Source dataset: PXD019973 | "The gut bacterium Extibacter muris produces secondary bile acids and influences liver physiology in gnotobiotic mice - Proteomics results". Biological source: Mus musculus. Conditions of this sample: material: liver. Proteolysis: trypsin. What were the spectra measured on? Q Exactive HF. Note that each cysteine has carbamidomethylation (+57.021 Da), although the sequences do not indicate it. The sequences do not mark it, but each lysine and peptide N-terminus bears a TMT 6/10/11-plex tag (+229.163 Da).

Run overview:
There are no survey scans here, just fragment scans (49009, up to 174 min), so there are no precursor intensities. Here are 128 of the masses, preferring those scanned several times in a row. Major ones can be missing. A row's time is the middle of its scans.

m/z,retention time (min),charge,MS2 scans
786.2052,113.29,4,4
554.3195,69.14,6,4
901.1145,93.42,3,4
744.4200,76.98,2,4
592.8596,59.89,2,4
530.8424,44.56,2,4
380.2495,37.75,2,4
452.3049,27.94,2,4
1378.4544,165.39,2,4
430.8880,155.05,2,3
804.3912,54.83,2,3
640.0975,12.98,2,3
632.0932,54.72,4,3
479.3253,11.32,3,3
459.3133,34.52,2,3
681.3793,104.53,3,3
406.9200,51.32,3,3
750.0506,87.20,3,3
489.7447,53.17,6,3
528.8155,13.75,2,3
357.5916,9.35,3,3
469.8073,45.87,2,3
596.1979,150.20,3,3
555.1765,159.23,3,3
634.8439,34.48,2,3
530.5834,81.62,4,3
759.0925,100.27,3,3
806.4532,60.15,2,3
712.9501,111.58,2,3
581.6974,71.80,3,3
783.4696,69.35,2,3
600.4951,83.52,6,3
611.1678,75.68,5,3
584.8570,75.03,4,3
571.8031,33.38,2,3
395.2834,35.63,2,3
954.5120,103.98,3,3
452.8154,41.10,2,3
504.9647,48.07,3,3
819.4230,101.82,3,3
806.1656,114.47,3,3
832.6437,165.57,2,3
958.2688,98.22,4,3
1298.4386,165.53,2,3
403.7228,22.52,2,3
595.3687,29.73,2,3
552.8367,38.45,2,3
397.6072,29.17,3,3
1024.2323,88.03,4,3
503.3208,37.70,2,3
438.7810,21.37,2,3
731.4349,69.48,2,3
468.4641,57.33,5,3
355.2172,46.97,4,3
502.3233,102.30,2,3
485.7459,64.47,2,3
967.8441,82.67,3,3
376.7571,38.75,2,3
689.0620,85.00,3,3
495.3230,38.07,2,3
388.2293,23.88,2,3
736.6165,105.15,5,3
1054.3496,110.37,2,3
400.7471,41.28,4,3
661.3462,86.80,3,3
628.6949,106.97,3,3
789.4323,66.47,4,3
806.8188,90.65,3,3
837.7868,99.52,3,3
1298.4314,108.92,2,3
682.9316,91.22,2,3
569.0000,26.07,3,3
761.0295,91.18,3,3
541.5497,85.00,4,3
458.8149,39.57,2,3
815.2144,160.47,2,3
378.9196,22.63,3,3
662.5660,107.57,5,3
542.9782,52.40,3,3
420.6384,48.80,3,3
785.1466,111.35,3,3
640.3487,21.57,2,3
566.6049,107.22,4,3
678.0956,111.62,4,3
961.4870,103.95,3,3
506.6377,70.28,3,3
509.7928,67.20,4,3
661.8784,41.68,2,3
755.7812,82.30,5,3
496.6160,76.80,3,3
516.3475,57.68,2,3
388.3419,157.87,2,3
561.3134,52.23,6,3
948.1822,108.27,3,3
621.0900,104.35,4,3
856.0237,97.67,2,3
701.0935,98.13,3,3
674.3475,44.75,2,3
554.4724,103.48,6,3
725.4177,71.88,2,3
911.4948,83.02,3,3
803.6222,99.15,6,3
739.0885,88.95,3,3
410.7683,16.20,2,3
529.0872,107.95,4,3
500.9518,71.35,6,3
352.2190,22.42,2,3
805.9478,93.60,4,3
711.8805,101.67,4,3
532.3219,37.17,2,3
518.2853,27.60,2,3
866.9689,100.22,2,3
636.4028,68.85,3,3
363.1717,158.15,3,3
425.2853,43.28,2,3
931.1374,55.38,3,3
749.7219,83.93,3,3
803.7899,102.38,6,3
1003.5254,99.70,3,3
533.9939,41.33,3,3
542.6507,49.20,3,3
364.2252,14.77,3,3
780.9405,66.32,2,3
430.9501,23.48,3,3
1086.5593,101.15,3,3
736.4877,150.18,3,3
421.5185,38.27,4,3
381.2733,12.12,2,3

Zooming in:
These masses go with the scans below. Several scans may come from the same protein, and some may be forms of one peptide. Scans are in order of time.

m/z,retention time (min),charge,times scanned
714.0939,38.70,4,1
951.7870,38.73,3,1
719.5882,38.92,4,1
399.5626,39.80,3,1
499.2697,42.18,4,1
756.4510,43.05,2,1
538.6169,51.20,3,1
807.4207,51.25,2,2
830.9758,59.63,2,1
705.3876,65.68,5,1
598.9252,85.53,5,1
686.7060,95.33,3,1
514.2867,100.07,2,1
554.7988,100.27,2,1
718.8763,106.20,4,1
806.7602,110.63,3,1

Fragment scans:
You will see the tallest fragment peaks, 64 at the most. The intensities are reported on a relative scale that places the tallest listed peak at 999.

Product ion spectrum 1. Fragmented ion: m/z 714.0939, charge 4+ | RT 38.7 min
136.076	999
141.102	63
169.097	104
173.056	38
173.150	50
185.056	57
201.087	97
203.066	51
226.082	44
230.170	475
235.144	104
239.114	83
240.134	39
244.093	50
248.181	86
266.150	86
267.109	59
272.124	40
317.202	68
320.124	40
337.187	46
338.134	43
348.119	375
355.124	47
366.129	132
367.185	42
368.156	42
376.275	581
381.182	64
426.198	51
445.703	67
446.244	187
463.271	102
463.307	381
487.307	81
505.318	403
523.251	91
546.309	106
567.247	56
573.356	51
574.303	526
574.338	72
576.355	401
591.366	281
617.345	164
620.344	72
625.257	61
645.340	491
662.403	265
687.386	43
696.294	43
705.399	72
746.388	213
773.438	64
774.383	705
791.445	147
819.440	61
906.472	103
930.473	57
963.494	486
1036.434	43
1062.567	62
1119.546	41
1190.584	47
Putative peptide: SEQAEPPAAADTHEAGDQNEAEK
Match probability: 0.99
Protein: Na(+)/H(+) exchange regulatory cofactor NHE-RF1 (Nherf1, P70441)
Fragment annotation:
774.383 b5
376.275 y1
574.303 b3
645.340 b4
230.170 whole tag
505.318 y2
576.355 y3
746.388 a5
446.244 b2
617.345 a4
546.309 a3
523.251 y7-NH3++
266.150 internal PPA
487.307 y2-H2O
705.399 y4
317.202 b1
819.440 y5
930.473 y6-NH3
426.198 internal QAEP
244.093 internal AGD
1190.584 y9
337.187 internal PPAA
687.386 y4-H2O
368.156 internal THE
1119.546 y8
240.134 internal PAA

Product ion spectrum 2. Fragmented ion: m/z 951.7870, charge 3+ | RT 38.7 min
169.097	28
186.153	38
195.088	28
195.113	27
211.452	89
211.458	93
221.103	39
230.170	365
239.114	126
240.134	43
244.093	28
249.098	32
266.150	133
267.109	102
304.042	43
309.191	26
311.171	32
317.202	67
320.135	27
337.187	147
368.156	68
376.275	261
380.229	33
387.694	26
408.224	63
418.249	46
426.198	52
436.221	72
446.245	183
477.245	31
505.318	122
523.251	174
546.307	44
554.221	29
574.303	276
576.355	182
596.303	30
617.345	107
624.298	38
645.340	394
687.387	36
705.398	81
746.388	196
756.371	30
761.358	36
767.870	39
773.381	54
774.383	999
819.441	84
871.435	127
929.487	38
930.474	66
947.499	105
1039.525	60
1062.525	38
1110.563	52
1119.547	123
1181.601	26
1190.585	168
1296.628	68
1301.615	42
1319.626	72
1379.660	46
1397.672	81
The same neutral mass as scan 1, in a different charge state and at about the same time. The peaks in common include scan 1's b5, y1, y2, y3, y4, y5, y8 and y9.
Putative peptide: SEQAEPPAAADTHEAGDQNEAEK
Match probability: 0.99
Protein: Na(+)/H(+) exchange regulatory cofactor NHE-RF1 (Nherf1, P70441)
Fragment annotation:
774.383 b5
645.340 b4
230.170 whole tag
574.303 b3
376.275 y1
746.388 a5
446.245 b2
576.355 y3
523.251 y7-NH3++
1190.585 y9
337.187 internal PPAA
266.150 internal PPA
871.435 b6
239.114 internal TH
1119.547 y8
505.318 y2
617.345 a4
947.499 y6
267.109 internal HE
819.441 y5
1397.672 b12
705.398 y4
1319.626 y10
368.156 internal THE
1296.628 b11
317.202 b1
930.474 y6-NH3
408.224 internal PPAAA
1039.525 b8
426.198 internal QAEP
1110.563 b9
418.249 a2
1379.660 b12-H2O
546.307 a3
240.134 internal PAA
1301.615 y10-H2O
767.870 b13++
221.103 internal TH-H2O
1062.525 y7
929.487 y6-H2O
687.387 y4-H2O
311.171 internal PAAA
249.098 internal HE-H2O
756.371 b5-H2O
244.093 internal DQ
169.097 internal PA
195.113 internal PP
1181.601 b10

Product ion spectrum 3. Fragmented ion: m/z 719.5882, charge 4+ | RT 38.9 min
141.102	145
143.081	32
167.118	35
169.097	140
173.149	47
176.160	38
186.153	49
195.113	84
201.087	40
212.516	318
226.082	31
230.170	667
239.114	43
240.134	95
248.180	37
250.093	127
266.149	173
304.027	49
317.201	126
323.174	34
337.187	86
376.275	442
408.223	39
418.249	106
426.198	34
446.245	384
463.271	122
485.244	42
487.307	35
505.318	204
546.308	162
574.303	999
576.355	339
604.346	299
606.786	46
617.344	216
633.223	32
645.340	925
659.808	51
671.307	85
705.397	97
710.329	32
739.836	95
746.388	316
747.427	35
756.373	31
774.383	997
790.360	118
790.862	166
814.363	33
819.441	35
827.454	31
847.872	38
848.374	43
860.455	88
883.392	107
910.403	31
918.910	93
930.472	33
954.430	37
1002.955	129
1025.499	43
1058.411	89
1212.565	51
Relative to scan 1, the neutral mass is about 21.98 Da heavier. Shared peaks include that scan's b3, b4, b5, y1, y2, y3, y4 and y5. Shifted by that mass: that scan's y9 to 1212.565.
Putative peptide: SEQAEPPAAADTHEAGDQNEAEK with a sodium ion in place of a proton (+21.982 Da); the site is not settled
Match probability: 0.90
Protein: Na(+)/H(+) exchange regulatory cofactor NHE-RF1 (Nherf1, P70441)
Fragment annotation:
574.303 b3
774.383 b5
645.340 b4
230.170 whole tag
376.275 y1
446.245 b2
576.355 y3
746.388 a5
617.344 a4
505.318 y2
266.149 internal PPA
790.862 y12++ 13C
546.308 a3
141.102 internal PA-CO
169.097 internal PA
1002.955 y17++
317.201 b1
790.360 y12++
883.392 y14++
418.249 a2
705.397 y4
739.836 y11++
240.134 internal PAA
918.910 y15++
337.187 internal PPAA
671.307 y10++
195.113 internal PP
1212.565 y9
606.786 y9++
239.114 internal TH
848.374 y13++ 13C
201.087 internal AE
408.223 internal PPAAA
847.872 y13++
954.430 y16++
487.307 y2-H2O
167.118 internal PP-CO
819.441 y5
426.198 internal QAEP
930.472 y6-NH3
143.081 internal AA
910.403 y15-NH3++
756.373 b5-H2O

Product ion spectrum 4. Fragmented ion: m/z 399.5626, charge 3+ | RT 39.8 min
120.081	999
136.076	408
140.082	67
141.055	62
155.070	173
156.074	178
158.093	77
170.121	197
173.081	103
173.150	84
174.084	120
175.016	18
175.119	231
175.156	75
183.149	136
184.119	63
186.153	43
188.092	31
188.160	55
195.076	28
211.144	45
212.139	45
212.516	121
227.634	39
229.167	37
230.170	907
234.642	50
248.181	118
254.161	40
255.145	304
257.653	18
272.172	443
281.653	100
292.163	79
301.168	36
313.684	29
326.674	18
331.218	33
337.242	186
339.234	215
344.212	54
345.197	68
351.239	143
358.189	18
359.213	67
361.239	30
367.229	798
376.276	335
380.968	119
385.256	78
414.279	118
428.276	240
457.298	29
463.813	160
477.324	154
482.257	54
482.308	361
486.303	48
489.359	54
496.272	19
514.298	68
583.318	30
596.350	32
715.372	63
Putative peptide: HFSNPIPR
Match probability: 0.99
Protein: Peroxisomal 2,4-dienoyl-CoA reductase [(3E)-enoyl-CoA-producing] (Decr2, Q9WV68)
Fragment annotation:
120.081 F immonium
230.170 whole tag
367.229 b1
272.172 y2
482.308 y4
255.145 y2-NH3
175.119 y1
339.234 a1
183.149 internal PI-CO
292.163 b3-H2O++
385.256 y3
158.093 y1-NH3
514.298 b2
184.119 b1++
715.372 b4
486.303 a2
211.144 internal PI
254.161 y2-H2O
301.168 b3++
596.350 y5
583.318 b3-H2O
257.653 b2++
358.189 b4++

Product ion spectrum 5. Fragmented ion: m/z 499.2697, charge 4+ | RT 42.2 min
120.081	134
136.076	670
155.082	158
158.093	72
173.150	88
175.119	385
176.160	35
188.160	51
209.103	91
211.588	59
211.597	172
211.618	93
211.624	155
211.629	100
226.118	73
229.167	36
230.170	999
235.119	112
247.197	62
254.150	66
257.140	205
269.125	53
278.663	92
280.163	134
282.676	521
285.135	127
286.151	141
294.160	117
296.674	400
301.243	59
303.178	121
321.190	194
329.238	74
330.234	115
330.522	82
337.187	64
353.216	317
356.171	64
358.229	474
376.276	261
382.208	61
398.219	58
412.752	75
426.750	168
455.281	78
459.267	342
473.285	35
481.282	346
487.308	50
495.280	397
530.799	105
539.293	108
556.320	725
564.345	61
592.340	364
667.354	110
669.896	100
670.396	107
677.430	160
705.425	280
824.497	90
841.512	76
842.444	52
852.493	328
Putative peptide: QPHLFHAYSQPGVQR
Match probability: 0.99
Protein: BAG family molecular chaperone regulator 3 (Bag3, Q9JLV1)
Fragment annotation:
230.170 whole tag
556.320 y5
136.076 Y immonium
358.229 b1
296.674 b3++
495.280 b6++
175.119 y1
592.340 b3
459.267 y4
852.493 b5
353.216 b4++
705.425 b4
257.140 internal FH-CO
426.750 b5++
677.430 a4
155.082 internal PG
286.151 y2-NH3
120.081 F immonium
285.135 internal FH
303.178 y2
330.234 a1
235.119 internal PH
667.354 y6-NH3
539.293 y5-NH3
530.799 b7++
278.663 y5++
209.103 internal HA
824.497 a5
330.522 b6+++
455.281 b2
226.118 internal QP
158.093 y1-NH3
254.150 internal PGV
356.171 internal FHA
382.208 internal QPGV
564.345 a3
398.219 internal HLF

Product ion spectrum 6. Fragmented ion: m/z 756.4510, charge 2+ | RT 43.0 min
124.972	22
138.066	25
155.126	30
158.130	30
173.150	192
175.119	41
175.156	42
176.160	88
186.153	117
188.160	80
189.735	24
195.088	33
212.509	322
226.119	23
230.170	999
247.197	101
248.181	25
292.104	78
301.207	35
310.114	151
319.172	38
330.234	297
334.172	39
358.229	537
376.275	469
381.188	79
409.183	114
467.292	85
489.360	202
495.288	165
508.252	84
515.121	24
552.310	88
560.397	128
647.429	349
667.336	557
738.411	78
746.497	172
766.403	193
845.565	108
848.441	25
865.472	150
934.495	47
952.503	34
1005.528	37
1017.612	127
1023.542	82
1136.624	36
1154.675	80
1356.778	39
Putative peptide: QHGDVVSAIK
Match probability: 0.99
Protein: Na(+)/H(+) exchange regulatory cofactor NHE-RF1 (Nherf1, P70441)
Fragment annotation:
230.170 whole tag
667.336 b4
358.229 b1
376.275 y1
647.429 y4
330.234 a1
489.360 y2
766.403 b5
746.497 y5
495.288 b2
310.114 internal HGD
865.472 b6
560.397 y3
1017.612 y8
409.183 internal HGDV
845.565 y6
552.310 b3
467.292 a2
1023.542 b8
1154.675 y9
738.411 a5
934.495 b7-H2O
1005.528 b8-H2O
1136.624 b9
952.503 b7
195.088 internal HG
848.441 b6-NH3

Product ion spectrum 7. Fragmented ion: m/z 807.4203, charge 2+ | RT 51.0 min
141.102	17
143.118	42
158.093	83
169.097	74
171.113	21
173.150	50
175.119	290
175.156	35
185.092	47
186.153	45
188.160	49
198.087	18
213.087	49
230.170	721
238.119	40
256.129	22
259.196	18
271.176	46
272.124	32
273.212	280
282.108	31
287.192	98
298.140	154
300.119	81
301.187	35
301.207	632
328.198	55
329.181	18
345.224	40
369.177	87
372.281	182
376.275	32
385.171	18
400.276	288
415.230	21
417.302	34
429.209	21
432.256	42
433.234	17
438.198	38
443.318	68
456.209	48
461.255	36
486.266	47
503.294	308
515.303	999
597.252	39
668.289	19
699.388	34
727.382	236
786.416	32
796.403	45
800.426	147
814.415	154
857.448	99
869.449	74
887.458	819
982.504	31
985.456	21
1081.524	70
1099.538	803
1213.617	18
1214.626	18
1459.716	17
Putative peptide: AVDPDSPAEASGLR
Match probability: 0.99
Protein: Na(+)/H(+) exchange regulatory cofactor NHE-RF1 (Nherf1, P70441)
Fragment annotation:
515.303 b3
887.458 y9
1099.538 y11
230.170 whole tag
301.207 b1
503.294 y5
175.119 y1
400.276 b2
273.212 a1
727.382 b5
372.281 a2
298.140 internal PAE
814.415 b6
800.426 y8
369.177 internal PAEA
158.093 y1-NH3
300.119 internal PDS
869.449 y9-H2O
169.097 internal PA
1081.524 y11-H2O
328.198 y3-NH3
213.087 internal DP
456.209 internal PAEAS
486.266 y5-NH3
185.092 internal SP
271.176 y2-NH3
796.403 b6-H2O
143.118 internal GL-CO
432.256 y4
238.119 internal SPA-H2O
345.224 y3
597.252 internal PDSPAE
699.388 a5
272.124 internal AEA
786.416 a6
282.108 internal PDS-H2O
982.504 b8
256.129 internal SPA
985.456 y10-NH3
415.230 y4-NH3
171.113 internal GL
385.171 internal SPAE
329.181 internal ASGL
141.102 internal PA-CO

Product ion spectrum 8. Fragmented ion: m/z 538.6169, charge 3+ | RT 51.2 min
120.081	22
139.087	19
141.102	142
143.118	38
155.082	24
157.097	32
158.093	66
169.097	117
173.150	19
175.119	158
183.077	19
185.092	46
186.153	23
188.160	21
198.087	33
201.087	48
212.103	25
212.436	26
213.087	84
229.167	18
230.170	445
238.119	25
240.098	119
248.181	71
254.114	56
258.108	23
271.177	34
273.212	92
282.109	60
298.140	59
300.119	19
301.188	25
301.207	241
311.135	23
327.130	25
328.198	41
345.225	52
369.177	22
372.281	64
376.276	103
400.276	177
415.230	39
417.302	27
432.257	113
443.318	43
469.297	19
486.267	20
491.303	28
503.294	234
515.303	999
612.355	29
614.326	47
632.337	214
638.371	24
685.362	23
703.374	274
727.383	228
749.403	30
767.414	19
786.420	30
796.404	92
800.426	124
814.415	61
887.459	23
The same neutral mass as scan 7, at another charge and at about the same time. The peaks in common include that scan's b5, b6, y1, y3, y4, y5, y8 and y9.
Putative peptide: AVDPDSPAEASGLR
Match probability: 0.99
Protein: Na(+)/H(+) exchange regulatory cofactor NHE-RF1 (Nherf1, P70441)
Fragment annotation:
515.303 b3
230.170 whole tag
703.374 y7
301.207 b1
503.294 y5
727.383 b5
632.337 y6
400.276 b2
175.119 y1
141.102 internal PA-CO
800.426 y8
169.097 internal PA
432.257 y4
796.404 b6-H2O
273.212 a1
213.087 internal DP
158.093 y1-NH3
372.281 a2
814.415 b6
282.109 internal PDS-H2O
298.140 internal PAE
345.225 y3
201.087 internal AE
614.326 y6-H2O
185.092 internal SP
328.198 y3-NH3
415.230 y4-NH3
271.177 y2-NH3
157.097 internal SP-CO
786.420 a6
612.355 b4
887.459 y9
685.362 y7-H2O
369.177 internal PAEA
486.267 y5-NH3
300.119 internal PDS
183.077 internal AE-H2O

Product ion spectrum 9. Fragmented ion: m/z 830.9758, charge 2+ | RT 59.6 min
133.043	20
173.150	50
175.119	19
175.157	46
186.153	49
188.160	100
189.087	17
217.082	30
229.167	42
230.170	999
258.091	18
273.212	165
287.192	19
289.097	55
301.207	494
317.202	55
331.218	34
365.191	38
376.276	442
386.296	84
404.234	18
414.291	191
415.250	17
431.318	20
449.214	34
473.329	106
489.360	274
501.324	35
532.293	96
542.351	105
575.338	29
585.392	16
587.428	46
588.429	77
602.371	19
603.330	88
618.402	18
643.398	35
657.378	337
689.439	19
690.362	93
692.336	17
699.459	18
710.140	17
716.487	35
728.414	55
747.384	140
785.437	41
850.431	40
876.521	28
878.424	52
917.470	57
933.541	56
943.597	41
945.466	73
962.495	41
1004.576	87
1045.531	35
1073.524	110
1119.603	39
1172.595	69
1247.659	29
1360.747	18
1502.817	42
Putative peptide: AIQDAGCQVLK
Match probability: 0.99
Protein: Indolethylamine N-methyltransferase (Inmt, P40936)
Fragment annotation:
230.170 whole tag
301.207 b1
376.276 y1
657.378 b4
489.360 y2
414.291 b2
273.212 a1
1073.524 b8
542.351 b3
1004.576 y7
386.296 a2
588.429 y3
945.466 b7
1172.595 b9
917.470 a7
933.541 y6
289.097 internal CQ
728.414 b5
785.437 b6
1119.603 y8
1045.531 a8
716.487 y4
1247.659 y9
876.521 y5
133.043 C(cam) immonium
699.459 y4-NH3
1360.747 y10

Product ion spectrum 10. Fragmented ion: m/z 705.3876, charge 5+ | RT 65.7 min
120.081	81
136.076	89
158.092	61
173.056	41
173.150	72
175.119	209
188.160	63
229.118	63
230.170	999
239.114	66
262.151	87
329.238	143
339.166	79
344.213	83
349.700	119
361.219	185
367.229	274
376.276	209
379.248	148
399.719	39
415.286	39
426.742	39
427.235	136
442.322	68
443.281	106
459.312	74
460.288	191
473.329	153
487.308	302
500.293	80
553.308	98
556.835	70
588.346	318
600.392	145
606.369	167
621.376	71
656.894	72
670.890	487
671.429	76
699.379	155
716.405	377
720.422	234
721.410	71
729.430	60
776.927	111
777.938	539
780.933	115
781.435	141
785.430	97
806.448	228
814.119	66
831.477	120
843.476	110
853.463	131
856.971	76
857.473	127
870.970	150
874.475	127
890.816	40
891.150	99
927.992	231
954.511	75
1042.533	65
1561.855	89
Putative peptide: SGLLAGDRLVEVN[Deamidated]GENVEKETHQQVVSR
Match probability: 0.99
Protein: Na(+)/H(+) exchange regulatory cofactor NHE-RF1 (Nherf1, P70441)
Fragment annotation:
230.170 whole tag
777.938 b13++
670.890 b11++
716.405 y6
588.346 y5
487.308 b3
720.422 b12++
927.992 b16++
806.448 b14++
175.119 y1
460.288 y4
361.219 y3
606.369 b10++
699.379 y6-NH3
870.970 b15++
600.392 b4
427.235 y7++
853.463 y7
349.700 y6-H2O++
843.476 b7
891.150 b21+++ 13C
785.430 y11++
262.151 y2
500.293 b8++
671.429 b5
954.511 y8
459.312 a3
556.835 b9++
239.114 internal TH
814.119 b19+++
1042.533 y16++
229.118 internal VE
158.092 y1-NH3
173.056 internal GD
890.816 b21+++

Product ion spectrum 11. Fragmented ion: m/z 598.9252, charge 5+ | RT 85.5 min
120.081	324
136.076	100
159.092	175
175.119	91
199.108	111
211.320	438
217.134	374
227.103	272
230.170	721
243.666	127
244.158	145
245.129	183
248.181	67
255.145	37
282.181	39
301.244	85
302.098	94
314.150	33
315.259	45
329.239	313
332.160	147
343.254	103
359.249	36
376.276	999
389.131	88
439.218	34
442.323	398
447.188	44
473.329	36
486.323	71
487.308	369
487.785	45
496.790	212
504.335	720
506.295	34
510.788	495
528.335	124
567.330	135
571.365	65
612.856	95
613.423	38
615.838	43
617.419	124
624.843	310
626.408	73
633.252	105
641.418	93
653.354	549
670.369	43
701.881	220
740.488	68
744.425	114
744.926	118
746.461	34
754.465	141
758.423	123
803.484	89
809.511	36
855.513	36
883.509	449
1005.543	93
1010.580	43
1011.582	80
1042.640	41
Putative peptide: VIPSQEHLDGPLPEPFSN[Deamidated]GEIQK
Match probability: 0.85
Protein: Na(+)/H(+) exchange regulatory cofactor NHE-RF1 (Nherf1, P70441)
Fragment annotation:
376.276 y1
230.170 whole tag
504.335 y2
653.354 b10++
510.788 b7++
883.509 b6
442.323 b2
217.134 internal PF-CO
487.308 y2-NH3
120.081 F immonium
329.239 b1
624.843 b9++
227.103 internal PE
701.881 b11++
245.129 internal PF
332.160 internal PFS
244.158 y2-NH3++
754.465 b5
567.330 b8++
617.419 y3
758.423 b12++
199.108 internal PE-CO
633.252 internal PFSN[Deamidated]GE
302.098 internal N[Deamidated]GE
1005.543 y7
803.484 y5
389.131 internal SN[Deamidated]GE
301.244 a1
626.408 b4
486.323 y2-H2O
447.188 internal PFSN[Deamidated]
615.838 b9-H2O++
855.513 a6
359.249 y1-NH3
746.461 y4
314.150 internal PFS-H2O

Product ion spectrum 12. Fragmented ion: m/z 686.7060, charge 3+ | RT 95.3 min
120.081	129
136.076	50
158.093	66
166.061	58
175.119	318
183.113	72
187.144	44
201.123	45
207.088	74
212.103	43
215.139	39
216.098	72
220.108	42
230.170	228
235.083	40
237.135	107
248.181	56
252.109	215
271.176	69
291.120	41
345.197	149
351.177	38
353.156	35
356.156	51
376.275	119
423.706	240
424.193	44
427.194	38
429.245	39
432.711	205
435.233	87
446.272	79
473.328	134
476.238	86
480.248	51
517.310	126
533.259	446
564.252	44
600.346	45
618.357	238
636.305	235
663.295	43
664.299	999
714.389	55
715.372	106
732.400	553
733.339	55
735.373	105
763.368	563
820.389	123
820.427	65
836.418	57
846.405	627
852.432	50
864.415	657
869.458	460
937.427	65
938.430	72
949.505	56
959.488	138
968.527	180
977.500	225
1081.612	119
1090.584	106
Putative peptide: DMGMVTILVHNTASALR
Match probability: 0.99
Protein: Bifunctional epoxide hydrolase 2 (Ephx2, P34914)
Fragment annotation:
664.299 b4
864.415 b6
846.405 b6-H2O
763.368 b5
732.400 y7
869.458 y8
533.259 b3
175.119 y1
618.357 y6
636.305 a4
230.170 whole tag
977.500 b7
252.109 internal HN
968.527 y9
345.197 b1
959.488 b7-H2O
517.310 y5
1081.612 y10
237.135 internal VH
715.372 y7-NH3
1090.584 b8
735.373 a5
435.233 y8++
476.238 b2
446.272 y4
216.098 internal NT
183.113 internal VT-H2O
271.176 y2-NH3
158.093 y1-NH3
836.418 a6
949.505 a7
714.389 y7-H2O
852.432 y8-NH3
600.346 y6-H2O
201.123 internal VT
424.193 internal HNTA
187.144 internal TI-CO
215.139 internal TI
429.245 y4-NH3
351.177 internal VHN
353.156 internal HNT

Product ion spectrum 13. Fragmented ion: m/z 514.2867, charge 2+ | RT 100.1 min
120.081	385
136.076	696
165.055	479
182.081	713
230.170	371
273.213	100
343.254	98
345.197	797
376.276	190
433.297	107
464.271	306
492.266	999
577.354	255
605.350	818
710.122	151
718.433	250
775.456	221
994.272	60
Putative peptide: DFLLGAY
Match probability: 0.99
Protein: Bifunctional epoxide hydrolase 2 (Ephx2, P34914)
Fragment annotation:
492.266 b2
605.350 b3
345.197 b1
182.081 y1
136.076 Y immonium
120.081 F immonium
230.170 whole tag
464.271 a2
577.354 a3
718.433 b4
775.456 b5

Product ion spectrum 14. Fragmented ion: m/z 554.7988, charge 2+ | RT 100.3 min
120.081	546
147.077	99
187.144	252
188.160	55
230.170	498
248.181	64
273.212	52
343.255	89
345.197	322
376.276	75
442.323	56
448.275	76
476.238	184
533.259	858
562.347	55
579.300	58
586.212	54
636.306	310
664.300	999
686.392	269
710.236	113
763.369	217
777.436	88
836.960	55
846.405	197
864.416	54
Against scan 12, the neutral mass is about 949.51 Da lighter. Recurring here: that scan's b1, b2, b3, b4, b5 and b6.
Putative peptide: DMGMVTIL
Match probability: 0.99
Protein: Bifunctional epoxide hydrolase 2 (Ephx2, P34914)
Fragment annotation:
664.300 b4
533.259 b3
230.170 whole tag
345.197 b1
636.306 a4
763.369 b5
846.405 b6-H2O
476.238 b2
864.416 b6

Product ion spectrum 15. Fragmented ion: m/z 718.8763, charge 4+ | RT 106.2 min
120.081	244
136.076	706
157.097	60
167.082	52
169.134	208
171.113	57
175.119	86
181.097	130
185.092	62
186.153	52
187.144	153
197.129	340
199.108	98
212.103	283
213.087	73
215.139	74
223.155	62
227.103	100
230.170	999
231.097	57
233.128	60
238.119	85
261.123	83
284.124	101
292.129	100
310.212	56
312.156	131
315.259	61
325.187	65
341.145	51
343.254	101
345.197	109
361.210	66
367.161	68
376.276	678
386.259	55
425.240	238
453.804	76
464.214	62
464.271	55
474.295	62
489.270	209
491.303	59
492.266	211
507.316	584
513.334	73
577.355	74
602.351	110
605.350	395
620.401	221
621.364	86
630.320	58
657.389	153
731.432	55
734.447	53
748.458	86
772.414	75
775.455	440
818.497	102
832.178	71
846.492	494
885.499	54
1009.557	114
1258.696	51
Compared with scan 13, this peptide measures about 1844.92 Da heavier. Recurring here: scan 13's b1, b2, b3 and b5.
Putative peptide: DFLLGAYQTEFPEGPTEQLMK
Match probability: 0.99
Protein: Bifunctional epoxide hydrolase 2 (Ephx2, P34914)
Fragment annotation:
230.170 whole tag
136.076 Y immonium
376.276 y1
507.316 y2
846.492 b6
775.455 b5
605.350 b3
120.081 F immonium
620.401 y3
492.266 b2
181.097 internal PT-H2O
1009.557 b7
345.197 b1
818.497 a6
284.124 internal PEG
227.103 internal PE
292.129 internal YQ
199.108 internal PT
748.458 y4
577.355 a3
213.087 internal TE-H2O
464.214 internal AYQT
231.097 internal TE
171.113 internal LG
731.432 y4-NH3
464.271 a2

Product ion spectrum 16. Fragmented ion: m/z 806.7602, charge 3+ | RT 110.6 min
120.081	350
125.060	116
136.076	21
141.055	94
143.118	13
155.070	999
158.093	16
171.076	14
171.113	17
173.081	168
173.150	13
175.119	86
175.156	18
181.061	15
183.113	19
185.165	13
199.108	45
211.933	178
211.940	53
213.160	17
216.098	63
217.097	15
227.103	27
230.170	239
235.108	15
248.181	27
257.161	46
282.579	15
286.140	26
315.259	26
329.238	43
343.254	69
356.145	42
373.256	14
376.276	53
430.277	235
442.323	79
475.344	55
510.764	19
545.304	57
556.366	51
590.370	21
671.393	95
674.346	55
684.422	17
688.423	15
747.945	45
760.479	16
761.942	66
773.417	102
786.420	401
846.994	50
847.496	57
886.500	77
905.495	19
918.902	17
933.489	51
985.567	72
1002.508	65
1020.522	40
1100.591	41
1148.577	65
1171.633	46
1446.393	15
Putative peptide: IVNDDFSQVADVLVEDGVVR
Match probability: 0.99
Protein: Dihydropyrimidinase (Dpys, Q9EQF5)
Fragment annotation:
786.420 b5
120.081 F immonium
230.170 whole tag
430.277 y4
773.417 y7
671.393 b4
175.119 y1
442.323 b2
886.500 y8
985.567 y9
343.254 b1
1002.508 b7-H2O
1148.577 b8
216.098 internal SQ
545.304 y5
674.346 y6
933.489 b6
556.366 b3
1171.633 y11
257.161 y2-NH3
1100.591 y10
1020.522 b7
286.140 internal VAD
315.259 a1
905.495 a6
171.113 internal VA
213.160 internal VL
158.093 y1-NH3
217.097 internal FS-H2O
235.108 internal FS
373.256 y3
143.118 internal VA-CO
185.165 internal VL-CO

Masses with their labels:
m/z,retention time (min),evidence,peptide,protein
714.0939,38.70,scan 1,SEQAEPPAAADTHEAGDQNEAEK,Nherf1
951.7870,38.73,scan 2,SEQAEPPAAADTHEAGDQNEAEK,Nherf1
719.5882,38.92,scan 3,SEQAEPPAAADTHEAGDQNEAEK + a sodium ion in place of a proton (+21.982 Da) (site open),Nherf1
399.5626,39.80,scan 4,HFSNPIPR,Decr2
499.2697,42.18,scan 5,QPHLFHAYSQPGVQR,Bag3
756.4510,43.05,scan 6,QHGDVVSAIK,Nherf1
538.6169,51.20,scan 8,AVDPDSPAEASGLR,Nherf1
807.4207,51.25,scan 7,AVDPDSPAEASGLR,Nherf1
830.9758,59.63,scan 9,AIQDAGCQVLK,Inmt
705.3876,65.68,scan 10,SGLLAGDRLVEVN[Deamidated]GENVEKETHQQVVSR,Nherf1
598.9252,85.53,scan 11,VIPSQEHLDGPLPEPFSN[Deamidated]GEIQK,Nherf1
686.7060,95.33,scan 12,DMGMVTILVHNTASALR,Ephx2
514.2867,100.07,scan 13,DFLLGAY,Ephx2
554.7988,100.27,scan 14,DMGMVTIL,Ephx2
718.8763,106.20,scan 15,DFLLGAYQTEFPEGPTEQLMK,Ephx2
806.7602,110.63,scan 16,IVNDDFSQVADVLVEDGVVR,Dpys

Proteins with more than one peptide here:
- Scans 1, 2, 3, 6, 7, 8, 10 and 11: 5 peptides of Na(+)/H(+) exchange regulatory cofactor NHE-RF1 (Nherf1, P70441). These scans cover residues 51-78, 117-139, 176-189, 206-215 and 239-261 of its 355 residues.
- Scans 12, 13, 14 and 15: 4 peptides of Bifunctional epoxide hydrolase 2 (Ephx2, P34914). These scans cover residues 35-55 and 195-211 of its 554 residues.